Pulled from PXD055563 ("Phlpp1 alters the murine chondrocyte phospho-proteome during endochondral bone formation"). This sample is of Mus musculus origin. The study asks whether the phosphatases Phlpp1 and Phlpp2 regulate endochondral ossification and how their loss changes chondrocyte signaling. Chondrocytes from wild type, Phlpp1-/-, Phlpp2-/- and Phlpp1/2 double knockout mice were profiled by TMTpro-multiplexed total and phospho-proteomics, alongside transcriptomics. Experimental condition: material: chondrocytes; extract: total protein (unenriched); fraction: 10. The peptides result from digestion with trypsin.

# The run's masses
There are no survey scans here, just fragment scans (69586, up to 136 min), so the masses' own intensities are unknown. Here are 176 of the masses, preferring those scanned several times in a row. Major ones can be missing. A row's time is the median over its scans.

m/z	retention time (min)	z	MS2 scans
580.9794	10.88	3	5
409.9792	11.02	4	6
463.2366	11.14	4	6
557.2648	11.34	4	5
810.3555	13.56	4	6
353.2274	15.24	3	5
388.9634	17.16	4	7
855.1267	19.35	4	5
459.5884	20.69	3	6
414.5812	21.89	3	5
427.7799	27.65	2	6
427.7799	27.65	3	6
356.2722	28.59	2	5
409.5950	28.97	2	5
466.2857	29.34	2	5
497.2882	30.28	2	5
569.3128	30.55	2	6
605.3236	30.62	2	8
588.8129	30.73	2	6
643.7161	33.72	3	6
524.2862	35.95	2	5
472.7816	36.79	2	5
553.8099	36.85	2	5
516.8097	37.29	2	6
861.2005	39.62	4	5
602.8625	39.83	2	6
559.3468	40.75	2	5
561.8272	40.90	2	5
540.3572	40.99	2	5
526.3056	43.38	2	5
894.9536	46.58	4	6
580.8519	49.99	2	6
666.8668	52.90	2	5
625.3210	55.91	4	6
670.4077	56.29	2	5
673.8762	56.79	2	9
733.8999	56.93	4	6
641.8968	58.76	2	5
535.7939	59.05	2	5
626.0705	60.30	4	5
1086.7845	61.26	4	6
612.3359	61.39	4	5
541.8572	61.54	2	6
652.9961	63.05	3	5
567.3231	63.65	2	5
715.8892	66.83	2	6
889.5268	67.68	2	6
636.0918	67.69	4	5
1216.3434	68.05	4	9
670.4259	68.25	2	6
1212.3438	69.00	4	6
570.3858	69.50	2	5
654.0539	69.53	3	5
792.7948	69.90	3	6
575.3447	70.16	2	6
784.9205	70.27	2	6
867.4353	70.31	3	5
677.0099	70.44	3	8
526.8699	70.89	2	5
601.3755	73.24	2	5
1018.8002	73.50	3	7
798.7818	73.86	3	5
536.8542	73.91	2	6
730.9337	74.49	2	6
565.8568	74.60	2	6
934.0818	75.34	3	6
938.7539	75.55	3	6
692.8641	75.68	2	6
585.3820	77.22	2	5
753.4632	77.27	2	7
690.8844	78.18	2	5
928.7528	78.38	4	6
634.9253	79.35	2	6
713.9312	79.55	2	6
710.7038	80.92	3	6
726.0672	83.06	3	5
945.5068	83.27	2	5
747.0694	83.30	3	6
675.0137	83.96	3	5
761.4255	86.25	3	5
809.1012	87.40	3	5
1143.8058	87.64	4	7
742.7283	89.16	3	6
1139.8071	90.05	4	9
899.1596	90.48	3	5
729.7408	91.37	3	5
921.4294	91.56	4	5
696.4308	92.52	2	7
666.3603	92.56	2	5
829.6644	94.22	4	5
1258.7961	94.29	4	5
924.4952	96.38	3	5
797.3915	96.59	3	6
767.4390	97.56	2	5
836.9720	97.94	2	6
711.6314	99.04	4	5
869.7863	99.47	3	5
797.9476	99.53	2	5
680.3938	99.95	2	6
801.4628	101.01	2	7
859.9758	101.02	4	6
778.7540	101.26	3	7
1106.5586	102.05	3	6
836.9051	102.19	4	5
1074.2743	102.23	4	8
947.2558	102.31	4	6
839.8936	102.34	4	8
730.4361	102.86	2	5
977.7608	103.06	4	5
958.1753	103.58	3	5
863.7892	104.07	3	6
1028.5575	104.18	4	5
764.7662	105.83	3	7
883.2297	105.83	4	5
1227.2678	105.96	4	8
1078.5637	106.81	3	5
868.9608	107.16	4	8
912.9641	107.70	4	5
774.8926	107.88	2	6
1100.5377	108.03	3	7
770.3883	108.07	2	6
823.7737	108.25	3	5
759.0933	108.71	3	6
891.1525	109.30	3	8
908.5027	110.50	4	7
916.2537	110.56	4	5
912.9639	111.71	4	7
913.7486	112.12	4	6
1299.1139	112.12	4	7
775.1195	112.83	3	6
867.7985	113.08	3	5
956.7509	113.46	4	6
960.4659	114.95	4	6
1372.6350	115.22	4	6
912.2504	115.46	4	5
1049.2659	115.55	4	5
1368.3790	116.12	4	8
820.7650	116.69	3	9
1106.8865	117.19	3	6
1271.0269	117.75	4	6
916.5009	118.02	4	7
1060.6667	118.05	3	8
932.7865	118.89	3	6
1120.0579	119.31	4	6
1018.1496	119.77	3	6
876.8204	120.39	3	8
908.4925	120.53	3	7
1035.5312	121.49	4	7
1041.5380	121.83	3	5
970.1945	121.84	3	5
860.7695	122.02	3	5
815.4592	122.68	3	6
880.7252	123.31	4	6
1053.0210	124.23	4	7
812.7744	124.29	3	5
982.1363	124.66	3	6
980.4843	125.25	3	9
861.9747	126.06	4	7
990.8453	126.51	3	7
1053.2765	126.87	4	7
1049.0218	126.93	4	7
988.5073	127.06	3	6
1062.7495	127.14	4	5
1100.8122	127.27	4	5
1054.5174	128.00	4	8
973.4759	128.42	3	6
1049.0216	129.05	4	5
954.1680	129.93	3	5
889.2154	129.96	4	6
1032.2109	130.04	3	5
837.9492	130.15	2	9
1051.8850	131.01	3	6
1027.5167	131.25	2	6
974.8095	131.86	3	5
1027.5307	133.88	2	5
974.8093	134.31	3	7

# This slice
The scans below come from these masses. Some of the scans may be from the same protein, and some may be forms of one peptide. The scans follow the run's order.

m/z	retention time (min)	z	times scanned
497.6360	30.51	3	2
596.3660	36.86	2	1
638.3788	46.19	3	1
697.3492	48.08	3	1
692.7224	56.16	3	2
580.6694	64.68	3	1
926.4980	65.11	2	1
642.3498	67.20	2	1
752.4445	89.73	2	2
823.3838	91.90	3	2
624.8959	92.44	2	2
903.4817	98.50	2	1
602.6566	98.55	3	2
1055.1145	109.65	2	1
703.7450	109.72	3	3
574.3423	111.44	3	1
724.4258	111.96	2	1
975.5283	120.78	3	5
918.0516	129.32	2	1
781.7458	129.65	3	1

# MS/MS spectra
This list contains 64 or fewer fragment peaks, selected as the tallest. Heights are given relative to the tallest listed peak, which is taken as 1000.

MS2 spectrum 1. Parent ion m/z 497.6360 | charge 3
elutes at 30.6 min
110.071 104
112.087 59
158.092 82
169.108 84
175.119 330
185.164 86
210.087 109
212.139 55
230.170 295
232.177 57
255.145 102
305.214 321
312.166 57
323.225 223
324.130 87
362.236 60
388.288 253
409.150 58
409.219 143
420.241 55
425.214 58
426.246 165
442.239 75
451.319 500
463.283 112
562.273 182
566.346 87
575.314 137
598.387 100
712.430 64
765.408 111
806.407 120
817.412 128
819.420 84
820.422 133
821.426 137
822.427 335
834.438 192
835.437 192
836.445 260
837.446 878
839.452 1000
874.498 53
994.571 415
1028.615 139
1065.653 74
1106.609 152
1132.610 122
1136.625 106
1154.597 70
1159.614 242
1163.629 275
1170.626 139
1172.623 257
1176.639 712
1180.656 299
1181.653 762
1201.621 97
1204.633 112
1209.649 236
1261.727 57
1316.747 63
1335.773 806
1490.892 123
Candidate: [+304.2071]-GTP[+15.9949]GK[+304.2071]PGPR [less likely]
From: Collagen alpha-1(V) chain (Col5a1, O88207), if the peptide is right
Explained peaks:
110.071 104 unknown
112.087 59 immonium R-17
158.092 82 y1-17
169.108 84 unknown
175.119 330 y1
185.164 86 unknown
210.087 109 unknown
212.139 55 unknown
230.170 295 unknown
232.177 57 unknown
255.145 102 y2-17
305.214 321 tag ion
312.166 57 y3-17
323.225 223 unknown
324.130 87 unknown
362.236 60 b1
388.288 253 unknown
409.150 58 unknown
409.219 143 y4-17
420.241 55 unknown
425.214 58 unknown
426.246 165 y4
442.239 75 unknown
451.319 500 unknown
463.283 112 b2
562.273 182 unknown
566.346 87 unknown
575.314 137 unknown
598.387 100 unknown
712.430 64 unknown
765.408 111 unknown
806.407 120 unknown
817.412 128 unknown
819.420 84 unknown
820.422 133 unknown
821.426 137 unknown
822.427 335 unknown
834.438 192 unknown
835.437 192 unknown
836.445 260 unknown
837.446 878 unknown
839.452 1000 unknown
874.498 53 unknown
994.571 415 unknown
1028.615 139 y7
1065.653 74 b5
1106.609 152 unknown
1132.610 122 unknown
1136.625 106 unknown
1154.597 70 unknown
1159.614 242 unknown
1163.629 275 unknown
1170.626 139 unknown
1172.623 257 unknown
1176.639 712 unknown
1180.656 299 unknown
1181.653 762 unknown
1201.621 97 unknown
1204.633 112 unknown
1209.649 236 unknown
1261.727 57 unknown
1316.747 63 unknown
1335.773 806 unknown
1490.892 123 precursor

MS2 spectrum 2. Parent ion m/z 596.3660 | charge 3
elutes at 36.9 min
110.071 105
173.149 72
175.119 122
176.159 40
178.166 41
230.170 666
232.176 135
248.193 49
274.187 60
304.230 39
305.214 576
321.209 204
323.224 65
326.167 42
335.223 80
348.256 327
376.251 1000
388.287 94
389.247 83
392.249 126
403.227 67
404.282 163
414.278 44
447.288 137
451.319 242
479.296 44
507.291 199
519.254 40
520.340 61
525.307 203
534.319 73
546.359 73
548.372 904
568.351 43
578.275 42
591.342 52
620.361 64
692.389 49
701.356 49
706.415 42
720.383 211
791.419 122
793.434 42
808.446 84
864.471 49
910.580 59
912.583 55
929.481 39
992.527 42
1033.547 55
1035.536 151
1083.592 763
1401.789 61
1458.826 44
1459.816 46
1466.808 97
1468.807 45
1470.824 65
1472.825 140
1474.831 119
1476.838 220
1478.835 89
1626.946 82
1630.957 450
Candidate: [+304.2071]-AASGEAK[+304.2071]P[+15.9949]K[+304.2071] [about even]
From: Histone H1.3 (H1-3, P43277) (or a close relative), if the peptide is right
Explained peaks:
110.071 105 unknown
173.149 72 unknown
175.119 122 unknown
176.159 40 unknown
178.166 41 unknown
230.170 666 unknown
232.176 135 unknown
248.193 49 unknown
274.187 60 unknown
304.230 39 unknown
305.214 576 tag ion
321.209 204 unknown
323.224 65 unknown
326.167 42 unknown
335.223 80 unknown
348.256 327 a1
376.251 1000 b1
388.287 94 unknown
389.247 83 unknown
392.249 126 unknown
403.227 67 unknown
404.282 163 unknown
414.278 44 unknown
447.288 137 b2
451.319 242 y1
479.296 44 unknown
507.291 199 unknown
519.254 40 unknown
520.340 61 unknown
525.307 203 unknown
534.319 73 b3
546.359 73 y2-18
548.372 904 unknown
568.351 43 unknown
578.275 42 unknown
591.342 52 b4
620.361 64 unknown
692.389 49 a5
701.356 49 unknown
706.415 42 y8(2+)
720.383 211 b5
791.419 122 b6
793.434 42 unknown
808.446 84 unknown
864.471 49 unknown
910.580 59 unknown
912.583 55 unknown
929.481 39 unknown
992.527 42 unknown
1033.547 55 unknown
1035.536 151 unknown
1083.592 763 unknown
1401.789 61 unknown
1458.826 44 unknown
1459.816 46 unknown
1466.808 97 unknown
1468.807 45 unknown
1470.824 65 unknown
1472.825 140 unknown
1474.831 119 unknown
1476.838 220 unknown
1478.835 89 unknown
1626.946 82 unknown
1630.957 450 unknown

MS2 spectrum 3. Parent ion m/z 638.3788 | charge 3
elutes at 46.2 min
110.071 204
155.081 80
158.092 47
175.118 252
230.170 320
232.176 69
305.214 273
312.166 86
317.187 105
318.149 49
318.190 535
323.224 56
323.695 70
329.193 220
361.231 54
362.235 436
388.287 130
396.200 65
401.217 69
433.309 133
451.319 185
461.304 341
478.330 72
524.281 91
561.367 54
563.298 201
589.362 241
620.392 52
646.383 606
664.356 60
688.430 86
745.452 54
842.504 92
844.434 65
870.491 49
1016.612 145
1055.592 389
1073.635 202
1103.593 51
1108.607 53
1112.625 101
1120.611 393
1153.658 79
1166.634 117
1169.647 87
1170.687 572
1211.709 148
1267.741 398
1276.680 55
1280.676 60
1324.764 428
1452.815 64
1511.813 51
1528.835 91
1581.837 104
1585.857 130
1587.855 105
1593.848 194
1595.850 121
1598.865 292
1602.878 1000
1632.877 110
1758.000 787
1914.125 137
Candidate: [+304.2071]-GVQGPPGPTGK[+304.2071]PGR [almost certain]
From: Collagen alpha-1(V) chain (Col5a1, O88207)
Explained peaks:
110.071 204 unknown
155.081 80 unknown
158.092 47 y1-17
175.118 252 y1
230.170 320 unknown
232.176 69 unknown
305.214 273 tag ion
312.166 86 y3-17
317.187 105 unknown
318.149 49 unknown
318.190 535 unknown
323.224 56 unknown
323.695 70 unknown
329.193 220 y3
361.231 54 unknown
362.235 436 b1
388.287 130 unknown
396.200 65 unknown
401.217 69 unknown
433.309 133 a2
451.319 185 unknown
461.304 341 b2
478.330 72 unknown
524.281 91 unknown
561.367 54 a3
563.298 201 unknown
589.362 241 b3
620.392 52 unknown
646.383 606 b4
664.356 60 unknown
688.430 86 int PTGK[+304.2071]
745.452 54 unknown
842.504 92 int PGPTGK[+304.2071]
844.434 65 unknown
870.491 49 unknown
1016.612 145 y7
1055.592 389 unknown
1073.635 202 y8
1103.593 51 unknown
1108.607 53 unknown
1112.625 101 unknown
1120.611 393 unknown
1153.658 79 y9-17
1166.634 117 unknown
1169.647 87 unknown
1170.687 572 y9
1211.709 148 unknown
1267.741 398 y10
1276.680 55 unknown
1280.676 60 unknown
1324.764 428 y11
1452.815 64 y12
1511.813 51 unknown
1528.835 91 unknown
1581.837 104 unknown
1585.857 130 unknown
1587.855 105 unknown
1593.848 194 unknown
1595.850 121 unknown
1598.865 292 unknown
1602.878 1000 unknown
1632.877 110 unknown
1758.000 787 unknown
1914.125 137 unknown

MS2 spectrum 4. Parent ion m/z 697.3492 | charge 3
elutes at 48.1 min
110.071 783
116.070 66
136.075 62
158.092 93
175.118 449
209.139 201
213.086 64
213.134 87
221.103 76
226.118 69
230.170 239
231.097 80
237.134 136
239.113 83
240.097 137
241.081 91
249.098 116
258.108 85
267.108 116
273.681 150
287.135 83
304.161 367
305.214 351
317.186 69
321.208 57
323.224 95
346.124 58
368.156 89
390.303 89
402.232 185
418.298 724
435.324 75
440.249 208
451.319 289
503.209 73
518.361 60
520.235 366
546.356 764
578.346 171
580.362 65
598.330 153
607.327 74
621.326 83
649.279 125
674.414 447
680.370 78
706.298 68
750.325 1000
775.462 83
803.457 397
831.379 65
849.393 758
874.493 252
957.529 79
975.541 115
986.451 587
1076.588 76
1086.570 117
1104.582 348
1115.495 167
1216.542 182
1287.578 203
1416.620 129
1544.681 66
Candidate: [+304.2071]-LQQEATEHVTESEER [almost certain]
From: EMILIN-1 (Emilin1, Q99K41)
Explained peaks:
110.071 783 immonium H
116.070 66 unknown
136.075 62 unknown
158.092 93 y1-17
175.118 449 y1
209.139 201 int HV-28
213.086 64 int TE-18
213.134 87 unknown
221.103 76 unknown
226.118 69 unknown
230.170 239 unknown
231.097 80 int TE
237.134 136 int HV
239.113 83 int EH-28
240.097 137 int QE-18
241.081 91 unknown
249.098 116 int EH-18
258.108 85 int QE
267.108 116 int EH
273.681 150 unknown
287.135 83 y2-17
304.161 367 y2
305.214 351 tag ion
317.186 69 unknown
321.208 57 unknown
323.224 95 unknown
346.124 58 int ESE
368.156 89 int TEH
390.303 89 a1
402.232 185 unknown
418.298 724 b1
435.324 75 unknown
440.249 208 unknown
451.319 289 unknown
503.209 73 y4-17
518.361 60 a2
520.235 366 y4
546.356 764 b2
578.346 171 unknown
580.362 65 unknown
598.330 153 unknown
607.327 74 unknown
621.326 83 b8(2+)
649.279 125 y5
674.414 447 b3
680.370 78 unknown
706.298 68 unknown
750.325 1000 y6
775.462 83 a4
803.457 397 b4
831.379 65 y7-18
849.393 758 y7
874.493 252 b5
957.529 79 b6-18
975.541 115 b6
986.451 587 y8
1076.588 76 a7
1086.570 117 b7-18
1104.582 348 b7
1115.495 167 y9
1216.542 182 y10
1287.578 203 y11
1416.620 129 y12
1544.681 66 y13

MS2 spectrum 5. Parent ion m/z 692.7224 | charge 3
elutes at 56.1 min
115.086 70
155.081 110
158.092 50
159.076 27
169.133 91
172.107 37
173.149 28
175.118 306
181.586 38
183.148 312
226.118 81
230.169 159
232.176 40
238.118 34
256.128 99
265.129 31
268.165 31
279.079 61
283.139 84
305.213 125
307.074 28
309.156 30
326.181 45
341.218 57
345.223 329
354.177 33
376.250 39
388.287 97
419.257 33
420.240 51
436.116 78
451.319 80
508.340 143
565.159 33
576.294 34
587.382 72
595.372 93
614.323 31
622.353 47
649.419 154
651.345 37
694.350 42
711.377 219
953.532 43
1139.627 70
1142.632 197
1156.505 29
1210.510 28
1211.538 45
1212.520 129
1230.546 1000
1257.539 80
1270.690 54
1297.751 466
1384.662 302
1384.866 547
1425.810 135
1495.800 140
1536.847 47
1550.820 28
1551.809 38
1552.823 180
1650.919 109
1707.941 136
Candidate: TGPIGPQGAPGK[+304.2071]PGPDGLR [almost certain]
From: Collagen alpha-1(V) chain (Col5a1, O88207)
Explained peaks:
115.086 70 unknown
155.081 110 unknown
158.092 50 y1-17
159.076 27 b2
169.133 91 unknown
172.107 37 unknown
173.149 28 unknown
175.118 306 y1
181.586 38 unknown
183.148 312 unknown
226.118 81 int GAP
230.169 159 unknown
232.176 40 unknown
238.118 34 b3-18
256.128 99 b3
265.129 31 unknown
268.165 31 int GPI
279.079 61 unknown
283.139 84 int GPQ
305.213 125 tag ion
307.074 28 unknown
309.156 30 unknown
326.181 45 unknown
341.218 57 unknown
345.223 329 y3
354.177 33 int PQGA
376.250 39 unknown
388.287 97 unknown
419.257 33 unknown
420.240 51 unknown
436.116 78 unknown
451.319 80 unknown
508.340 143 unknown
565.159 33 unknown
576.294 34 unknown
587.382 72 int PGK[+304.2071]
595.372 93 unknown
614.323 31 y6
622.353 47 unknown
649.419 154 unknown
651.345 37 b7
694.350 42 y7-17
711.377 219 y7
953.532 43 unknown
1139.627 70 unknown
1142.632 197 unknown
1156.505 29 unknown
1210.510 28 unknown
1211.538 45 unknown
1212.520 129 unknown
1230.546 1000 unknown
1257.539 80 unknown
1270.690 54 unknown
1297.751 466 y10
1384.662 302 unknown
1384.866 547 unknown
1425.810 135 y12
1495.800 140 unknown
1536.847 47 y13-17
1550.820 28 unknown
1551.809 38 unknown
1552.823 180 unknown
1650.919 109 y14
1707.941 136 y15

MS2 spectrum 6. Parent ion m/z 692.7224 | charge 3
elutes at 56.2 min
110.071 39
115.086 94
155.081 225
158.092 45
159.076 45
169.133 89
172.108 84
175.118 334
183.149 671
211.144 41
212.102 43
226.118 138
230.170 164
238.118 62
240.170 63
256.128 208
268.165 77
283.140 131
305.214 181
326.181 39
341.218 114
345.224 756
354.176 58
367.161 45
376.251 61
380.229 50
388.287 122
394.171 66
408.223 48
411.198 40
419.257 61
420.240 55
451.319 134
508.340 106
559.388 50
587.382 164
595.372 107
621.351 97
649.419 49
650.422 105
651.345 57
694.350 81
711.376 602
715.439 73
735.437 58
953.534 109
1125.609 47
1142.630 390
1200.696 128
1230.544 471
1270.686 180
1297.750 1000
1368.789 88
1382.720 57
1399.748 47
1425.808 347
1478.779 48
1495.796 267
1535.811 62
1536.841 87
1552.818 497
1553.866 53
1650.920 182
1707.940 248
Same precursor as scan 5 and at about the same time. The peaks in common include that scan's b7, y1, y3, y7, y10, y12, y14 and y15.
Candidate: TGPIGPQGAPGK[+304.2071]PGPDGLR [almost certain]
From: Collagen alpha-1(V) chain (Col5a1, O88207)
Explained peaks:
110.071 39 unknown
115.086 94 unknown
155.081 225 int GP
158.092 45 y1-17
159.076 45 b2
169.133 89 unknown
172.108 84 unknown
175.118 334 y1
183.149 671 int PI-28
211.144 41 int PI
212.102 43 unknown
226.118 138 int PQ
230.170 164 unknown
238.118 62 b3-18
240.170 63 unknown
256.128 208 b3
268.165 77 int GPI
283.140 131 int GPQ
305.214 181 tag ion
326.181 39 unknown
341.218 114 unknown
345.224 756 y3
354.176 58 int PQGA
367.161 45 int PGPD
376.251 61 unknown
380.229 50 unknown
388.287 122 unknown
394.171 66 unknown
408.223 48 b5-18
411.198 40 unknown
419.257 61 unknown
420.240 55 unknown
451.319 134 unknown
508.340 106 unknown
559.388 50 unknown
587.382 164 int PGK[+304.2071]
595.372 107 unknown
621.351 97 unknown
649.419 49 unknown
650.422 105 unknown
651.345 57 b7
694.350 81 y7-17
711.376 602 y7
715.439 73 unknown
735.437 58 unknown
953.534 109 unknown
1125.609 47 unknown
1142.630 390 unknown
1200.696 128 y9
1230.544 471 unknown
1270.686 180 unknown
1297.750 1000 y10
1368.789 88 y11
1382.720 57 unknown
1399.748 47 unknown
1425.808 347 y12
1478.779 48 unknown
1495.796 267 unknown
1535.811 62 unknown
1536.841 87 y13-17
1552.818 497 unknown
1553.866 53 y13
1650.920 182 y14
1707.940 248 y15

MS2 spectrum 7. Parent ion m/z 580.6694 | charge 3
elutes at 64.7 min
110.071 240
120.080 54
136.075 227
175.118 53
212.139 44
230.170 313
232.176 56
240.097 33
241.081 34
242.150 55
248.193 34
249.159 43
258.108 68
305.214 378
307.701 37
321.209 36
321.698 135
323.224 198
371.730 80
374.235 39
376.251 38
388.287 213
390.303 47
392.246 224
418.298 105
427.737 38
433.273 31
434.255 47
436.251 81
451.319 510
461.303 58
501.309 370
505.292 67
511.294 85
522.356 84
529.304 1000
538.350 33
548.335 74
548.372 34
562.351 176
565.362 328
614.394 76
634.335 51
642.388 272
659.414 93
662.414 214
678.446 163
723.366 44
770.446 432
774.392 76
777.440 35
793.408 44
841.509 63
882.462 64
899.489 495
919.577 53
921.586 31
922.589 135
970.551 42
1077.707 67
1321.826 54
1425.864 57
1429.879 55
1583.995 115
Candidate: [+304.2071]-SHLQEYLNK[+304.2071] [almost certain]
From: Phosphatidylinositol 4-kinase alpha (Pi4ka, E9Q3L2)
Explained peaks:
110.071 240 immonium H
120.080 54 unknown
136.075 227 immonium Y
175.118 53 unknown
212.139 44 unknown
230.170 313 unknown
232.176 56 unknown
240.097 33 int QE-18
241.081 34 unknown
242.150 55 int LQ
248.193 34 unknown
249.159 43 unknown
258.108 68 int QE
305.214 378 tag ion
307.701 37 unknown
321.209 36 unknown
321.698 135 b3(2+)
323.224 198 unknown
371.730 80 unknown
374.235 39 unknown
376.251 38 unknown
388.287 213 unknown
390.303 47 unknown
392.246 224 b1
418.298 105 unknown
427.737 38 unknown
433.273 31 unknown
434.255 47 unknown
436.251 81 unknown
451.319 510 y1
461.303 58 unknown
501.309 370 a2
505.292 67 unknown
511.294 85 b2-18
522.356 84 unknown
529.304 1000 b2
538.350 33 unknown
548.335 74 y2-17
548.372 34 unknown
562.351 176 unknown
565.362 328 y2
614.394 76 a3
634.335 51 unknown
642.388 272 b3
659.414 93 unknown
662.414 214 unknown
678.446 163 y3
723.366 44 unknown
770.446 432 b4
774.392 76 unknown
777.440 35 unknown
793.408 44 unknown
841.509 63 y4
882.462 64 b5-17
899.489 495 b5
919.577 53 unknown
921.586 31 unknown
922.589 135 unknown
970.551 42 y5
1077.707 67 unknown
1321.826 54 unknown
1425.864 57 unknown
1429.879 55 unknown
1583.995 115 unknown

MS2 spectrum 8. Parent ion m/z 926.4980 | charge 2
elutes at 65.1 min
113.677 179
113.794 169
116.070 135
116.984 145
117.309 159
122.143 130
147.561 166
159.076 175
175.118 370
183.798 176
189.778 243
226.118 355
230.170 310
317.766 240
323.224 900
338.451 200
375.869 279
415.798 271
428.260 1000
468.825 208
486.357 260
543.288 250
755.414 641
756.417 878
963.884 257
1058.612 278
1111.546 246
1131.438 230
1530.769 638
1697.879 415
Candidate: none found

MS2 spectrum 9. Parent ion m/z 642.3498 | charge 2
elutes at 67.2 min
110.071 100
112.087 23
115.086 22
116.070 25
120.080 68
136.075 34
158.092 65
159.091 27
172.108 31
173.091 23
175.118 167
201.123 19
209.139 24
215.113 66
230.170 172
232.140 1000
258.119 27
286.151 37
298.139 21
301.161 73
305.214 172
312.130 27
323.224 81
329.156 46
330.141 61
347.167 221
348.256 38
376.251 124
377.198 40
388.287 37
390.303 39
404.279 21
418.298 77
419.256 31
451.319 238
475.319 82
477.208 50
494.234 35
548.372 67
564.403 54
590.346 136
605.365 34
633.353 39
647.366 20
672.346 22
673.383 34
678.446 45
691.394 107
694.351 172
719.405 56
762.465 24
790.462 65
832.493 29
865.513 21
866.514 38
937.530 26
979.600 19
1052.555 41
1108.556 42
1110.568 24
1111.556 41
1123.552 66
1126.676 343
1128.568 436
Candidate: [+304.2071]-AVDTVFN[+0.9840]GR [almost certain]
From: EMILIN-1 (Emilin1, Q99K41)
Explained peaks:
110.071 100 unknown
112.087 23 immonium R-17
115.086 22 unknown
116.070 25 unknown
120.080 68 immonium F
136.075 34 unknown
158.092 65 y1-17
159.091 27 unknown
172.108 31 unknown
173.091 23 unknown
175.118 167 y1
201.123 19 int TV
209.139 24 unknown
215.113 66 y2-17
230.170 172 unknown
232.140 1000 y2
258.119 27 unknown
286.151 37 unknown
298.139 21 unknown
301.161 73 unknown
305.214 172 tag ion
312.130 27 unknown
323.224 81 unknown
329.156 46 y3-18
330.141 61 y3-17
347.167 221 y3
348.256 38 a1
376.251 124 b1
377.198 40 unknown
388.287 37 unknown
390.303 39 unknown
404.279 21 unknown
418.298 77 unknown
419.256 31 unknown
451.319 238 unknown
475.319 82 b2
477.208 50 y4-17
494.234 35 y4
548.372 67 unknown
564.403 54 unknown
590.346 136 b3
605.365 34 unknown
633.353 39 unknown
647.366 20 unknown
672.346 22 unknown
673.383 34 b4-18
678.446 45 unknown
691.394 107 b4
694.351 172 y6
719.405 56 unknown
762.465 24 a5
790.462 65 b5
832.493 29 unknown
865.513 21 unknown
866.514 38 unknown
937.530 26 b6
979.600 19 unknown
1052.555 41 b7
1108.556 42 unknown
1110.568 24 unknown
1111.556 41 unknown
1123.552 66 unknown
1126.676 343 unknown
1128.568 436 unknown

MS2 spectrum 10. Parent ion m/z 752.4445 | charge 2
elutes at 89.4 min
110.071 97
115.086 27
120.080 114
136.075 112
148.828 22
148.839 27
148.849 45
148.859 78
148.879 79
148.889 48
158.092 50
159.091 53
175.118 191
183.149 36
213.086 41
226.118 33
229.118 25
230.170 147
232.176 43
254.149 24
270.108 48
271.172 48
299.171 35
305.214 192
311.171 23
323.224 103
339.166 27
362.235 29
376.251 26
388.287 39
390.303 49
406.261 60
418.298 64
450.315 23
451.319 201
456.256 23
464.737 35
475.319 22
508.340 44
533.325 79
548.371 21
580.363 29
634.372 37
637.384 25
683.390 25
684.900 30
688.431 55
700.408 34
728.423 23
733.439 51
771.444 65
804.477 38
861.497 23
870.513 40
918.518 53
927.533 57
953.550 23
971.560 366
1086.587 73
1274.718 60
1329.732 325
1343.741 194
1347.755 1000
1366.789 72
Candidate: [+304.2071]-LDTVAGGLQGLR [almost certain]
From: EMILIN-1 (Emilin1, Q99K41)
Explained peaks:
110.071 97 unknown
115.086 27 unknown
120.080 114 unknown
136.075 112 unknown
148.828 22 unknown
148.839 27 unknown
148.849 45 unknown
148.859 78 unknown
148.879 79 unknown
148.889 48 unknown
158.092 50 y1-17
159.091 53 unknown
175.118 191 y1
183.149 36 unknown
213.086 41 unknown
226.118 33 unknown
229.118 25 unknown
230.170 147 unknown
232.176 43 unknown
254.149 24 unknown
270.108 48 unknown
271.172 48 y2-17
299.171 35 int GLQ
305.214 192 tag ion
311.171 23 unknown
323.224 103 unknown
339.166 27 unknown
362.235 29 unknown
376.251 26 unknown
388.287 39 unknown
390.303 49 a1
406.261 60 unknown
418.298 64 b1
450.315 23 unknown
451.319 201 unknown
456.256 23 y4-17
464.737 35 unknown
475.319 22 unknown
508.340 44 unknown
533.325 79 b2
548.371 21 unknown
580.363 29 unknown
634.372 37 b3
637.384 25 unknown
683.390 25 unknown
684.900 30 unknown
688.431 55 unknown
700.408 34 y7
728.423 23 unknown
733.439 51 b4
771.444 65 y8
804.477 38 b5
861.497 23 b6
870.513 40 y9
918.518 53 b7
927.533 57 unknown
953.550 23 y10-18
971.560 366 y10
1086.587 73 y11
1274.718 60 unknown
1329.732 325 unknown
1343.741 194 unknown
1347.755 1000 unknown
1366.789 72 unknown

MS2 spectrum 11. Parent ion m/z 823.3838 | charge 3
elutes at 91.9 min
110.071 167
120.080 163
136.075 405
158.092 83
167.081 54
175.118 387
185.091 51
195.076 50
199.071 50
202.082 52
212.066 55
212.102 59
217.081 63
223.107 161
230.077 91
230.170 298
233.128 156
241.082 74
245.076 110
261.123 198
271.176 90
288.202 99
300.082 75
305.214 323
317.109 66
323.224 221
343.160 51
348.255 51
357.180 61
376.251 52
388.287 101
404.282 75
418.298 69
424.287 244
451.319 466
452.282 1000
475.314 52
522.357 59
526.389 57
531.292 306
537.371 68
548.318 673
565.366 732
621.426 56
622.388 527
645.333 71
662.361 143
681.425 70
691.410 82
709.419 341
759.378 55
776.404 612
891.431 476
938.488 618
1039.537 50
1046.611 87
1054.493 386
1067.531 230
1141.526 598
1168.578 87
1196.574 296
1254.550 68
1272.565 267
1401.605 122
Candidate: [+304.2071]-FLGSNDEEMSYDNNPYIR [almost certain]
From: Collagen alpha-1(V) chain (Col5a1, O88207)
Explained peaks:
110.071 167 unknown
120.080 163 immonium F
136.075 405 immonium Y
158.092 83 y1-17
167.081 54 unknown
175.118 387 y1
185.091 51 unknown
195.076 50 unknown
199.071 50 unknown
202.082 52 int SN
212.066 55 unknown
212.102 59 int NP
217.081 63 int DE-28
223.107 161 unknown
230.077 91 int ND
230.170 298 unknown
233.128 156 int PY-28
241.082 74 unknown
245.076 110 int DE
261.123 198 int PY
271.176 90 y2-17
288.202 99 y2
300.082 75 unknown
305.214 323 tag ion
317.109 66 int SND
323.224 221 unknown
343.160 51 unknown
348.255 51 unknown
357.180 61 unknown
376.251 52 unknown
388.287 101 unknown
404.282 75 unknown
418.298 69 unknown
424.287 244 a1
451.319 466 unknown
452.282 1000 b1
475.314 52 unknown
522.357 59 unknown
526.389 57 unknown
531.292 306 y4-17
537.371 68 a2
548.318 673 y4
565.366 732 b2
621.426 56 unknown
622.388 527 b3
645.333 71 y5-17
662.361 143 y5
681.425 70 a4
691.410 82 b4-18
709.419 341 b4
759.378 55 y6-17
776.404 612 y6
891.431 476 y7
938.488 618 b6
1039.537 50 a7
1046.611 87 unknown
1054.493 386 y8
1067.531 230 b7
1141.526 598 y9
1168.578 87 a8
1196.574 296 b8
1254.550 68 y10-18
1272.565 267 y10
1401.605 122 y11

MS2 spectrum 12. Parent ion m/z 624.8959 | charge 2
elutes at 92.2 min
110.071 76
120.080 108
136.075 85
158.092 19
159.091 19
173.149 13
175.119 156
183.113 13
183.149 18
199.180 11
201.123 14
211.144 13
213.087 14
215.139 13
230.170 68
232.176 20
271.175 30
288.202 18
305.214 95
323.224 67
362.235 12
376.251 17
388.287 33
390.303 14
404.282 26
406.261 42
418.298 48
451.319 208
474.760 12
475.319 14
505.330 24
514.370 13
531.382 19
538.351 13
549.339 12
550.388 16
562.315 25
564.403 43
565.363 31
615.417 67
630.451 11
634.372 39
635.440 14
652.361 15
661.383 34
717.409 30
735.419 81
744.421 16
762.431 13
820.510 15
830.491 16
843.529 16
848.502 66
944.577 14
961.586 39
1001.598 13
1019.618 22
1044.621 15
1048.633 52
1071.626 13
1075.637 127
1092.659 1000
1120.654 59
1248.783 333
Candidate: [+304.2071]-TVETLLLR [almost certain]
From: Complex I assembly factor ACAD9, mitochondrial (Acad9, Q8JZN5)
Explained peaks:
110.071 76 unknown
120.080 108 unknown
136.075 85 unknown
158.092 19 y1-17
159.091 19 unknown
173.149 13 unknown
175.119 156 y1
183.113 13 unknown
183.149 18 unknown
199.180 11 unknown
201.123 14 unknown
211.144 13 unknown
213.087 14 unknown
215.139 13 unknown
230.170 68 unknown
232.176 20 unknown
271.175 30 y2-17
288.202 18 y2
305.214 95 tag ion
323.224 67 unknown
362.235 12 unknown
376.251 17 unknown
388.287 33 unknown
390.303 14 unknown
404.282 26 unknown
406.261 42 b1
418.298 48 unknown
451.319 208 unknown
474.760 12 unknown
475.319 14 unknown
505.330 24 b2
514.370 13 y4
531.382 19 unknown
538.351 13 unknown
549.339 12 unknown
550.388 16 unknown
562.315 25 unknown
564.403 43 unknown
565.363 31 unknown
615.417 67 y5
630.451 11 unknown
634.372 39 b3
635.440 14 unknown
652.361 15 unknown
661.383 34 unknown
717.409 30 b4-18
735.419 81 b4
744.421 16 unknown
762.431 13 unknown
820.510 15 a5
830.491 16 b5-18
843.529 16 y7
848.502 66 b5
944.577 14 unknown
961.586 39 b6
1001.598 13 unknown
1019.618 22 unknown
1044.621 15 unknown
1048.633 52 unknown
1071.626 13 unknown
1075.637 127 unknown
1092.659 1000 unknown
1120.654 59 unknown
1248.783 333 precursor

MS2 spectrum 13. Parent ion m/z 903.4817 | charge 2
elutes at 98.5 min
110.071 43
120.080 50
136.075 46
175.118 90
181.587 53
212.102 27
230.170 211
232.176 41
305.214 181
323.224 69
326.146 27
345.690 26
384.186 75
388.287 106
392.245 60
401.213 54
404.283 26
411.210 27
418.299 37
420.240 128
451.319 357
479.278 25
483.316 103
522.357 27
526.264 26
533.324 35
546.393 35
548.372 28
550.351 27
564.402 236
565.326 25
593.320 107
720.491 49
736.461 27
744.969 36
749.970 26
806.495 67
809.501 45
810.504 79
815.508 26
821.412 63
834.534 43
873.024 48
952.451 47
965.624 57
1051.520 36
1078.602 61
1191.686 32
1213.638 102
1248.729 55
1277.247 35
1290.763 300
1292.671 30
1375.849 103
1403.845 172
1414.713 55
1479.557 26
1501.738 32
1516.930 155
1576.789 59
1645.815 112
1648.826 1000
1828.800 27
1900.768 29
Candidate: [+304.2071]-SSNPMMVLQLPER [highly likely]
From: mRNA export factor (Rae1, Q8C570)
Explained peaks:
110.071 43 unknown
120.080 50 unknown
136.075 46 unknown
175.118 90 y1
181.587 53 unknown
212.102 27 unknown
230.170 211 unknown
232.176 41 unknown
305.214 181 tag ion
323.224 69 unknown
326.146 27 unknown
345.690 26 unknown
384.186 75 y3-17
388.287 106 unknown
392.245 60 b1
401.213 54 y3
404.283 26 unknown
411.210 27 unknown
418.299 37 unknown
420.240 128 unknown
451.319 357 unknown
479.278 25 b2
483.316 103 unknown
522.357 27 unknown
526.264 26 unknown
533.324 35 unknown
546.393 35 unknown
548.372 28 unknown
550.351 27 unknown
564.402 236 unknown
565.326 25 a3
593.320 107 b3
720.491 49 unknown
736.461 27 unknown
744.969 36 unknown
749.970 26 unknown
806.495 67 unknown
809.501 45 unknown
810.504 79 unknown
815.508 26 unknown
821.412 63 b5
834.534 43 unknown
873.024 48 unknown
952.451 47 b6
965.624 57 unknown
1051.520 36 b7
1078.602 61 unknown
1191.686 32 unknown
1213.638 102 y10
1248.729 55 unknown
1277.247 35 unknown
1290.763 300 unknown
1292.671 30 b9
1375.849 103 unknown
1403.845 172 unknown
1414.713 55 y12
1479.557 26 unknown
1501.738 32 unknown
1516.930 155 unknown
1576.789 59 unknown
1645.815 112 unknown
1648.826 1000 unknown
1828.800 27 unknown
1900.768 29 unknown

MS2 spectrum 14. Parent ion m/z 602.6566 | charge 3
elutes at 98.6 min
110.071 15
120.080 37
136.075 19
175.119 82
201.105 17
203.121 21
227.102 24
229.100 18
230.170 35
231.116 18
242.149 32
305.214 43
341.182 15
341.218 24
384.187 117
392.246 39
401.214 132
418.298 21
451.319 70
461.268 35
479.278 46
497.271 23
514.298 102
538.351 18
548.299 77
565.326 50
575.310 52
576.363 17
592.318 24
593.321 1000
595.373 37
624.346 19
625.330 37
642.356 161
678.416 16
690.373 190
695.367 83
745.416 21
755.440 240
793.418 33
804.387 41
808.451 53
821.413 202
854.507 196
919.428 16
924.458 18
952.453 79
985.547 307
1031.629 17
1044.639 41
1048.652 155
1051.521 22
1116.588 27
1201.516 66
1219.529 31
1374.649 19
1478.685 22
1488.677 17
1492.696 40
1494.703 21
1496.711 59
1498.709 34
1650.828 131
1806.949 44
The same neutral mass as scan 13, at another charge and at about the same time. Shared peaks include that scan's b1, b2, b3, b5, b6, b7, y1 and y3.
Candidate: [+304.2071]-SSNPMMVLQLPER [almost certain]
From: mRNA export factor (Rae1, Q8C570)
Explained peaks:
110.071 15 unknown
120.080 37 unknown
136.075 19 unknown
175.119 82 y1
201.105 17 int PM-28
203.121 21 int MV-28
227.102 24 int PE
229.100 18 int PM
230.170 35 unknown
231.116 18 int MV
242.149 32 int LQ
305.214 43 tag ion
341.182 15 unknown
341.218 24 int VLQ
384.187 117 y3-17
392.246 39 b1
401.214 132 y3
418.298 21 unknown
451.319 70 unknown
461.268 35 b2-18
479.278 46 b2
497.271 23 y4-17
514.298 102 y4
538.351 18 unknown
548.299 77 unknown
565.326 50 a3
575.310 52 b3-18
576.363 17 unknown
592.318 24 unknown
593.321 1000 b3
595.373 37 unknown
624.346 19 y5-18
625.330 37 y5-17
642.356 161 y5
678.416 16 unknown
690.373 190 b4
695.367 83 unknown
745.416 21 unknown
755.440 240 y6
793.418 33 a5
804.387 41 b5-17
808.451 53 unknown
821.413 202 b5
854.507 196 y7
919.428 16 unknown
924.458 18 a6
952.453 79 b6
985.547 307 y8
1031.629 17 unknown
1044.639 41 unknown
1048.652 155 unknown
1051.521 22 b7
1116.588 27 y9
1201.516 66 unknown
1219.529 31 unknown
1374.649 19 unknown
1478.685 22 unknown
1488.677 17 unknown
1492.696 40 unknown
1494.703 21 unknown
1496.711 59 unknown
1498.709 34 unknown
1650.828 131 unknown
1806.949 44 unknown

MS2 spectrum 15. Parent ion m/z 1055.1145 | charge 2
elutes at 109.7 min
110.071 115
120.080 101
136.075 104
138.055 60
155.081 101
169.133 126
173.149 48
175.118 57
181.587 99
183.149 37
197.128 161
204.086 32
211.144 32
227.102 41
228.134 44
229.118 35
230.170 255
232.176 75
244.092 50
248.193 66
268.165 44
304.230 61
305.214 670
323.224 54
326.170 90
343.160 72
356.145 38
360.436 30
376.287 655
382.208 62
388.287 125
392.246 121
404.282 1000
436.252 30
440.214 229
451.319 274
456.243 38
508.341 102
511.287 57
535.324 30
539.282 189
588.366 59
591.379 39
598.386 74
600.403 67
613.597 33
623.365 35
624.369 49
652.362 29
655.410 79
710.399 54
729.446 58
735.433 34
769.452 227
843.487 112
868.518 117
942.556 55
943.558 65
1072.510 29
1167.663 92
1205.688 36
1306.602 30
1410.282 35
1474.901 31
Candidate: [+304.2071]-VPVENVLGEVGGGFK[+304.2071] [almost certain]
From: Complex I assembly factor ACAD9, mitochondrial (Acad9, Q8JZN5)
Explained peaks:
110.071 115 unknown
120.080 101 immonium F
136.075 104 unknown
138.055 60 unknown
155.081 101 unknown
169.133 126 int PV-28
173.149 48 unknown
175.118 57 unknown
181.587 99 unknown
183.149 37 unknown
197.128 161 int PV
204.086 32 unknown
211.144 32 unknown
227.102 41 unknown
228.134 44 unknown
229.118 35 int VE
230.170 255 unknown
232.176 75 unknown
244.092 50 int EN
248.193 66 unknown
268.165 44 unknown
304.230 61 unknown
305.214 670 tag ion
323.224 54 unknown
326.170 90 int PVE
343.160 72 int VEN
356.145 38 unknown
360.436 30 unknown
376.287 655 a1
382.208 62 unknown
388.287 125 unknown
392.246 121 unknown
404.282 1000 b1
436.252 30 unknown
440.214 229 int PVEN
451.319 274 y1
456.243 38 int ENVL
508.341 102 unknown
511.287 57 unknown
535.324 30 unknown
539.282 189 int PVENV
588.366 59 unknown
591.379 39 unknown
598.386 74 y2
600.403 67 b3
613.597 33 unknown
623.365 35 unknown
624.369 49 unknown
652.362 29 int PVENVL
655.410 79 y3
710.399 54 unknown
729.446 58 b4
735.433 34 unknown
769.452 227 y5
843.487 112 b5
868.518 117 y6
942.556 55 b6
943.558 65 b6 isotope
1072.510 29 unknown
1167.663 92 y9
1205.688 36 unknown
1306.602 30 unknown
1410.282 35 unknown
1474.901 31 unknown

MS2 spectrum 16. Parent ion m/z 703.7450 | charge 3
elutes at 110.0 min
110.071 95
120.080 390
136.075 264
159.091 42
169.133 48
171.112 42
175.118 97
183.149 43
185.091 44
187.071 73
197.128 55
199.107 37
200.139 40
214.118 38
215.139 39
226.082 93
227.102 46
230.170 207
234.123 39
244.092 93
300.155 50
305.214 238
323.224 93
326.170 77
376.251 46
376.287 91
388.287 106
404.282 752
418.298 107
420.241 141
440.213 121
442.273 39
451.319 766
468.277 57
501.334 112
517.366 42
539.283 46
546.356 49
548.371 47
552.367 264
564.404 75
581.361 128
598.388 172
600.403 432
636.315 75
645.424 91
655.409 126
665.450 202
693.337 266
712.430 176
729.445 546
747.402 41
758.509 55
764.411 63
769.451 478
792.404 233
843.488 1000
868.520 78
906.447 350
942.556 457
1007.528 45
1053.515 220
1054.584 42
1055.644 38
The same neutral mass as scan 15, at another charge and at about the same time. Recurring here: scan 15's b4, b5, b6, y1, y2, y3, y5 and y6.
Candidate: [+304.2071]-VPVENVLGEVGGGFK[+304.2071] [almost certain]
From: Complex I assembly factor ACAD9, mitochondrial (Acad9, Q8JZN5)
Explained peaks:
110.071 95 unknown
120.080 390 immonium F
136.075 264 unknown
159.091 42 unknown
169.133 48 int PV-28
171.112 42 int LG
175.118 97 unknown
183.149 43 unknown
185.091 44 unknown
187.071 73 int GE
197.128 55 int PV
199.107 37 unknown
200.139 40 unknown
214.118 38 int NV
215.139 39 unknown
226.082 93 int EN-18
227.102 46 unknown
230.170 207 unknown
234.123 39 unknown
244.092 93 int EN
300.155 50 int LGE
305.214 238 tag ion
323.224 93 unknown
326.170 77 int PVE
376.251 46 unknown
376.287 91 a1
388.287 106 unknown
404.282 752 b1
418.298 107 unknown
420.241 141 unknown
440.213 121 int PVEN
442.273 39 unknown
451.319 766 y1
468.277 57 unknown
501.334 112 b2
517.366 42 unknown
539.283 46 int PVENV
546.356 49 unknown
548.371 47 unknown
552.367 264 unknown
564.404 75 unknown
581.361 128 y2-17
598.388 172 y2
600.403 432 b3
636.315 75 unknown
645.424 91 unknown
655.409 126 y3
665.450 202 unknown
693.337 266 unknown
712.430 176 y4
729.445 546 b4
747.402 41 unknown
758.509 55 unknown
764.411 63 unknown
769.451 478 y5
792.404 233 unknown
843.488 1000 b5
868.520 78 y6
906.447 350 unknown
942.556 457 b6
1007.528 45 unknown
1053.515 220 unknown
1054.584 42 y8
1055.644 38 b7

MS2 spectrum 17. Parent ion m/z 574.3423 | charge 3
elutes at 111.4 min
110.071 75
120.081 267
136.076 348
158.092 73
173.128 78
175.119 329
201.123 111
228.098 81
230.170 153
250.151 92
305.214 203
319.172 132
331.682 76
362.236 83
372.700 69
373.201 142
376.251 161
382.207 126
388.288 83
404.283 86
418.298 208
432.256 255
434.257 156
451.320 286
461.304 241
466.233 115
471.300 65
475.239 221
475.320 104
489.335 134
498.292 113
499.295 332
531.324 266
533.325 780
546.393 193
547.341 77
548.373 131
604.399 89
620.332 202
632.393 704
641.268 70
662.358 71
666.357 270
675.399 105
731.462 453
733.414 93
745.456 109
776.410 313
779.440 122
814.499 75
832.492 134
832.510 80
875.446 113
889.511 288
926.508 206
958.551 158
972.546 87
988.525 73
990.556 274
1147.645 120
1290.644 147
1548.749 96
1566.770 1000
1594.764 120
Candidate: [+304.2071]-LDVVTGSLTVLSGR [almost certain]
From: EMILIN-1 (Emilin1, Q99K41)
Explained peaks:
110.071 75 unknown
120.081 267 unknown
136.076 348 unknown
158.092 73 y1-17
173.128 78 unknown
175.119 329 y1
201.123 111 unknown
228.098 81 unknown
230.170 153 unknown
250.151 92 unknown
305.214 203 tag ion
319.172 132 y3
331.682 76 unknown
362.236 83 unknown
372.700 69 unknown
373.201 142 unknown
376.251 161 unknown
382.207 126 unknown
388.288 83 unknown
404.283 86 unknown
418.298 208 b1
432.256 255 y4
434.257 156 unknown
451.320 286 unknown
461.304 241 unknown
466.233 115 unknown
471.300 65 unknown
475.239 221 unknown
475.320 104 unknown
489.335 134 unknown
498.292 113 unknown
499.295 332 unknown
531.324 266 y5
533.325 780 b2
546.393 193 unknown
547.341 77 unknown
548.373 131 unknown
604.399 89 a3
620.332 202 unknown
632.393 704 b3
641.268 70 unknown
662.358 71 unknown
666.357 270 unknown
675.399 105 unknown
731.462 453 b4
733.414 93 unknown
745.456 109 y7
776.410 313 unknown
779.440 122 unknown
814.499 75 b5-18
832.492 134 y8
832.510 80 b5
875.446 113 unknown
889.511 288 y9
926.508 206 unknown
958.551 158 b7-18
972.546 87 y10-18
988.525 73 unknown
990.556 274 y10
1147.645 120 unknown
1290.644 147 unknown
1548.749 96 unknown
1566.770 1000 unknown
1594.764 120 unknown

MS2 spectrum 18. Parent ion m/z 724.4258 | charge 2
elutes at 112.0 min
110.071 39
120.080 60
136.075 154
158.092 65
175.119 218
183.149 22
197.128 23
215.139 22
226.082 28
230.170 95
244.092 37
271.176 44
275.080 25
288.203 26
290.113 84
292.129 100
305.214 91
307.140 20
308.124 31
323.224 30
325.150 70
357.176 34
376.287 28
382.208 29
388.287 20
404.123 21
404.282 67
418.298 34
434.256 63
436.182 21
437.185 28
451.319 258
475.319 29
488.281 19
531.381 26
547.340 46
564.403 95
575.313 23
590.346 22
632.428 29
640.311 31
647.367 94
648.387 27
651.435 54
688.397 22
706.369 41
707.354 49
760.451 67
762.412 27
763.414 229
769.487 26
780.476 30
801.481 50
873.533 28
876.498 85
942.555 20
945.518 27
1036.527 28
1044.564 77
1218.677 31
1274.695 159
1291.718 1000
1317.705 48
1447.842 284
Candidate: [+304.2071]-VNEILSALER [highly likely]
From: EMILIN-1 (Emilin1, Q99K41)
Explained peaks:
110.071 39 unknown
120.080 60 unknown
136.075 154 unknown
158.092 65 y1-17
175.119 218 y1
183.149 22 unknown
197.128 23 unknown
215.139 22 unknown
226.082 28 unknown
230.170 95 unknown
244.092 37 unknown
271.176 44 unknown
275.080 25 unknown
288.203 26 unknown
290.113 84 unknown
292.129 100 unknown
305.214 91 tag ion
307.140 20 unknown
308.124 31 unknown
323.224 30 unknown
325.150 70 unknown
357.176 34 unknown
376.287 28 a1
382.208 29 unknown
388.287 20 unknown
404.123 21 unknown
404.282 67 b1
418.298 34 unknown
434.256 63 unknown
436.182 21 unknown
437.185 28 unknown
451.319 258 unknown
475.319 29 unknown
488.281 19 y4
531.381 26 unknown
547.340 46 unknown
564.403 95 unknown
575.313 23 y5
590.346 22 unknown
632.428 29 unknown
640.311 31 unknown
647.367 94 b3
648.387 27 unknown
651.435 54 unknown
688.397 22 y6
706.369 41 unknown
707.354 49 unknown
760.451 67 b4
762.412 27 unknown
763.414 229 unknown
769.487 26 unknown
780.476 30 unknown
801.481 50 y7
873.533 28 b5
876.498 85 unknown
942.555 20 b6-18
945.518 27 unknown
1036.527 28 unknown
1044.564 77 y9
1218.677 31 unknown
1274.695 159 unknown
1291.718 1000 unknown
1317.705 48 unknown
1447.842 284 precursor

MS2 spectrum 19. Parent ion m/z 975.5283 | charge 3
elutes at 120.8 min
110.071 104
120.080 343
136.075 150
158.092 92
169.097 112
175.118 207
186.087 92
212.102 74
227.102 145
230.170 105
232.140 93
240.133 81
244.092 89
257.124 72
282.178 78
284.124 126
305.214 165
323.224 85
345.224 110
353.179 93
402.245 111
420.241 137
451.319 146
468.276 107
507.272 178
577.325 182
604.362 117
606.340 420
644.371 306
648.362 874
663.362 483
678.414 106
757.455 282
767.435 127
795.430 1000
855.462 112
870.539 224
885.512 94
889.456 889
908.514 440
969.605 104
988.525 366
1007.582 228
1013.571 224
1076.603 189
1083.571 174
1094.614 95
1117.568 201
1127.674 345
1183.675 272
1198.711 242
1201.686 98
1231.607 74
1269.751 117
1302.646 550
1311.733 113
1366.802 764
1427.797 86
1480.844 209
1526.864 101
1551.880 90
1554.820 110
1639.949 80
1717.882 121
Candidate: [+304.2071]-GSQAFLVSIYNEQGIQQLGLELGR [almost certain]
From: Collagen alpha-1(V) chain (Col5a1, O88207)
Explained peaks:
110.071 104 unknown
120.080 343 immonium F
136.075 150 immonium Y
158.092 92 y1-17
169.097 112 unknown
175.118 207 y1
186.087 92 int QG
212.102 74 unknown
227.102 145 unknown
230.170 105 unknown
232.140 93 y2
240.133 81 unknown
244.092 89 int NE
257.124 72 int QQ
282.178 78 unknown
284.124 126 unknown
305.214 165 tag ion
323.224 85 unknown
345.224 110 y3
353.179 93 unknown
402.245 111 unknown
420.241 137 unknown
451.319 146 unknown
468.276 107 unknown
507.272 178 unknown
577.325 182 b3
604.362 117 unknown
606.340 420 unknown
644.371 306 y6
648.362 874 b4
663.362 483 unknown
678.414 106 unknown
757.455 282 y7
767.435 127 a5
795.430 1000 b5
855.462 112 unknown
870.539 224 unknown
885.512 94 y8
889.456 889 unknown
908.514 440 b6
969.605 104 unknown
988.525 366 unknown
1007.582 228 b7
1013.571 224 y9
1076.603 189 b8-18
1083.571 174 unknown
1094.614 95 b8
1117.568 201 unknown
1127.674 345 unknown
1183.675 272 y11
1198.711 242 unknown
1201.686 98 unknown
1231.607 74 unknown
1269.751 117 unknown
1302.646 550 unknown
1311.733 113 y12
1366.802 764 unknown
1427.797 86 unknown
1480.844 209 unknown
1526.864 101 unknown
1551.880 90 unknown
1554.820 110 y14
1639.949 80 unknown
1717.882 121 y15

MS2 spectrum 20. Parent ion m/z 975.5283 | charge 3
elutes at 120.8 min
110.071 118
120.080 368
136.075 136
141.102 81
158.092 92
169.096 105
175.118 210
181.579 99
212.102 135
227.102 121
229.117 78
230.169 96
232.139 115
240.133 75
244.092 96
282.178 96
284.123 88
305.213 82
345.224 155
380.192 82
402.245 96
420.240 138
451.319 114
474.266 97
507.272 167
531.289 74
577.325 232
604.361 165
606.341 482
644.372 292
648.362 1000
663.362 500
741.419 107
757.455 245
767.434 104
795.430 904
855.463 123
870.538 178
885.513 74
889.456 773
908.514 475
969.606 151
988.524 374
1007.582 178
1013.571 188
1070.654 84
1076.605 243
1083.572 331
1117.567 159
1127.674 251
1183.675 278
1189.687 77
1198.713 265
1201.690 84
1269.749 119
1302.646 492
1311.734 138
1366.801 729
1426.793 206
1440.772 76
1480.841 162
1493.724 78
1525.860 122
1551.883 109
Same precursor as scan 19 and at about the same time. Recurring here: scan 19's y2, y3, y6, y7, y8, y9, y11 and y12.
Candidate: [+304.2071]-GSQAFLVSIYNEQGIQQLGLELGR [almost certain]
From: Collagen alpha-1(V) chain (Col5a1, O88207)
Explained peaks:
110.071 118 unknown
120.080 368 immonium F
136.075 136 immonium Y
141.102 81 unknown
158.092 92 y1-17
169.096 105 unknown
175.118 210 y1
181.579 99 unknown
212.102 135 unknown
227.102 121 unknown
229.117 78 unknown
230.169 96 unknown
232.139 115 y2
240.133 75 unknown
244.092 96 int NE
282.178 96 unknown
284.123 88 unknown
305.213 82 tag ion
345.224 155 y3
380.192 82 unknown
402.245 96 unknown
420.240 138 unknown
451.319 114 unknown
474.266 97 y4
507.272 167 unknown
531.289 74 unknown
577.325 232 b3
604.361 165 unknown
606.341 482 unknown
644.372 292 y6
648.362 1000 b4
663.362 500 unknown
741.419 107 unknown
757.455 245 y7
767.434 104 a5
795.430 904 b5
855.463 123 unknown
870.538 178 unknown
885.513 74 y8
889.456 773 unknown
908.514 475 b6
969.606 151 unknown
988.524 374 unknown
1007.582 178 b7
1013.571 188 y9
1070.654 84 unknown
1076.605 243 b8-18
1083.572 331 unknown
1117.567 159 unknown
1127.674 251 unknown
1183.675 278 y11
1189.687 77 b9-18
1198.713 265 unknown
1201.690 84 unknown
1269.749 119 unknown
1302.646 492 unknown
1311.734 138 y12
1366.801 729 unknown
1426.793 206 unknown
1440.772 76 y13
1480.841 162 unknown
1493.724 78 unknown
1525.860 122 unknown
1551.883 109 unknown

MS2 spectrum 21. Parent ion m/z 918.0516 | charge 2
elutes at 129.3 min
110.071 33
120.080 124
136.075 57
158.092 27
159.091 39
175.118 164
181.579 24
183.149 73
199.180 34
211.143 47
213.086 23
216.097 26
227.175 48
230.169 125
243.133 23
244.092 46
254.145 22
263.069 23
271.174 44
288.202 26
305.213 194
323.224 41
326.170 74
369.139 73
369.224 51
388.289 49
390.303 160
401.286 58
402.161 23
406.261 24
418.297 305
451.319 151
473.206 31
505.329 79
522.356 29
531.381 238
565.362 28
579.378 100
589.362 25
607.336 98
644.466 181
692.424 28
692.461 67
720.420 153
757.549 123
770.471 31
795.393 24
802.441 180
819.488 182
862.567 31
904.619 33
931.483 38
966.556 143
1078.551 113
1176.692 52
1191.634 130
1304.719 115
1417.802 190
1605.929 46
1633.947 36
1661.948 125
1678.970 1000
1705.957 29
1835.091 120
Candidate: [+304.2071]-ILLIFEGTNEILR [almost certain]
From: Complex I assembly factor ACAD9, mitochondrial (Acad9, Q8JZN5)
Explained peaks:
110.071 33 unknown
120.080 124 immonium F
136.075 57 unknown
158.092 27 y1-17
159.091 39 unknown
175.118 164 y1
181.579 24 unknown
183.149 73 unknown
199.180 34 unknown
211.143 47 unknown
213.086 23 unknown
216.097 26 unknown
227.175 48 unknown
230.169 125 unknown
243.133 23 unknown
244.092 46 unknown
254.145 22 unknown
263.069 23 unknown
271.174 44 y2-17
288.202 26 y2
305.213 194 tag ion
323.224 41 unknown
326.170 74 unknown
369.139 73 unknown
369.224 51 unknown
388.289 49 unknown
390.303 160 a1
401.286 58 y3
402.161 23 int EGTN
406.261 24 unknown
418.297 305 b1
451.319 151 unknown
473.206 31 unknown
505.329 79 unknown
522.356 29 unknown
531.381 238 b2
565.362 28 unknown
579.378 100 unknown
589.362 25 unknown
607.336 98 unknown
644.466 181 b3
692.424 28 unknown
692.461 67 unknown
720.420 153 unknown
757.549 123 b4
770.471 31 unknown
795.393 24 unknown
802.441 180 y7
819.488 182 unknown
862.567 31 unknown
904.619 33 b5
931.483 38 y8
966.556 143 unknown
1078.551 113 y9
1176.692 52 unknown
1191.634 130 y10
1304.719 115 y11
1417.802 190 y12
1605.929 46 unknown
1633.947 36 unknown
1661.948 125 unknown
1678.970 1000 unknown
1705.957 29 unknown
1835.091 120 precursor

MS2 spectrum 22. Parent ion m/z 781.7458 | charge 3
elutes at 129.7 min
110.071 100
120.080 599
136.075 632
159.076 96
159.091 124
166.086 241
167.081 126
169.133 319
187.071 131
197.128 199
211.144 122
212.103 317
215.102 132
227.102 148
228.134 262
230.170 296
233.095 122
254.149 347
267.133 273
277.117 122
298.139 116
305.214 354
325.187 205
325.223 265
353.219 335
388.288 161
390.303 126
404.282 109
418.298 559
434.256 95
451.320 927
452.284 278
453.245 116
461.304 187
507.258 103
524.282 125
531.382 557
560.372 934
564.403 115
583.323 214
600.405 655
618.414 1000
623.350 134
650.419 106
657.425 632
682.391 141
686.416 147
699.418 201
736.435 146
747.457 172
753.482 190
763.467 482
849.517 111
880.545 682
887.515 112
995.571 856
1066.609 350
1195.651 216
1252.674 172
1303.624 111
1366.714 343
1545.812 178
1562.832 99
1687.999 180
Candidate: [+304.2071]-LLSYVDAEGNPVGVVQMTF [almost certain]
From: Collagen alpha-1(V) chain (Col5a1, O88207)
Explained peaks:
110.071 100 unknown
120.080 599 immonium F
136.075 632 immonium Y
159.076 96 int DA-28
159.091 124 unknown
166.086 241 y1
167.081 126 unknown
169.133 319 int PV-28
187.071 131 int DA
197.128 199 int PV
211.144 122 unknown
212.103 317 int NP
215.102 132 int VD
227.102 148 unknown
228.134 262 int VQ
230.170 296 unknown
233.095 122 int MT
254.149 347 int PVG
267.133 273 y2
277.117 122 unknown
298.139 116 unknown
305.214 354 tag ion
325.187 205 unknown
325.223 265 unknown
353.219 335 int PVGV
388.288 161 unknown
390.303 126 a1
404.282 109 unknown
418.298 559 b1
434.256 95 unknown
451.320 927 unknown
452.284 278 int PVGVV
453.245 116 unknown
461.304 187 unknown
507.258 103 unknown
524.282 125 unknown
531.382 557 b2
560.372 934 unknown
564.403 115 unknown
583.323 214 unknown
600.405 655 b3-18
618.414 1000 b3
623.350 134 unknown
650.419 106 unknown
657.425 632 unknown
682.391 141 unknown
686.416 147 unknown
699.418 201 unknown
736.435 146 unknown
747.457 172 unknown
753.482 190 unknown
763.467 482 b4-18
849.517 111 unknown
880.545 682 b5
887.515 112 unknown
995.571 856 b6
1066.609 350 b7
1195.651 216 b8
1252.674 172 b9
1303.624 111 unknown
1366.714 343 b10
1545.812 178 b12-17
1562.832 99 b12
1687.999 180 unknown

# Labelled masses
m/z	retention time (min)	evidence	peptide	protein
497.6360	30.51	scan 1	[+304.2071]-GTP[+15.9949]GK[+304.2071]PGPR (only a guess)	Col5a1, if the peptide is right
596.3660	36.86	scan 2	[+304.2071]-AASGEAK[+304.2071]P[+15.9949]K[+304.2071] (only a guess)	H1-3 (or a close relative), if the peptide is right
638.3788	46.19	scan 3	[+304.2071]-GVQGPPGPTGK[+304.2071]PGR	Col5a1
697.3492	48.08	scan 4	[+304.2071]-LQQEATEHVTESEER	Emilin1
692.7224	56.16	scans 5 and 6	TGPIGPQGAPGK[+304.2071]PGPDGLR	Col5a1
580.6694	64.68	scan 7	[+304.2071]-SHLQEYLNK[+304.2071]	Pi4ka
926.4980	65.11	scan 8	not assigned	-
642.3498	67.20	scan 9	[+304.2071]-AVDTVFN[+0.9840]GR	Emilin1
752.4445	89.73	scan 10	[+304.2071]-LDTVAGGLQGLR	Emilin1
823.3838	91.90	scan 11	[+304.2071]-FLGSNDEEMSYDNNPYIR	Col5a1
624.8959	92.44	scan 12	[+304.2071]-TVETLLLR	Acad9
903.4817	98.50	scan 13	[+304.2071]-SSNPMMVLQLPER	Rae1
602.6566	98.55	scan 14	[+304.2071]-SSNPMMVLQLPER	Rae1
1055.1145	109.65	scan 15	[+304.2071]-VPVENVLGEVGGGFK[+304.2071]	Acad9
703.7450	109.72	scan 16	[+304.2071]-VPVENVLGEVGGGFK[+304.2071]	Acad9
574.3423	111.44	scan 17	[+304.2071]-LDVVTGSLTVLSGR	Emilin1
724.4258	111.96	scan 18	[+304.2071]-VNEILSALER	Emilin1
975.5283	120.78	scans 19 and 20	[+304.2071]-GSQAFLVSIYNEQGIQQLGLELGR	Col5a1
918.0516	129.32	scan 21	[+304.2071]-ILLIFEGTNEILR	Acad9
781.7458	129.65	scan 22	[+304.2071]-LLSYVDAEGNPVGVVQMTF	Col5a1

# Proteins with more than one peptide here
- Scans 3, 5, 6, 11, 19, 20 and 22: 5 peptides of Collagen alpha-1(V) chain (Col5a1, O88207). These scans cover residues 111-134, 595-608, 1422-1440, 1712-1730 and 1766-1783 of its 1838 residues. Scan 1 may belong here too.
- Scans 4, 9, 10, 17 and 18: 5 peptides of EMILIN-1 (Emilin1, Q99K41). These scans cover residues 215-223, 370-383, 494-503, 693-707 and 738-749 of its 1017 residues.
- Scans 12, 15, 16 and 21: 3 peptides of Complex I assembly factor ACAD9, mitochondrial (Acad9, Q8JZN5). These scans cover residues 284-298, 425-437 and 515-522 of its 625 residues.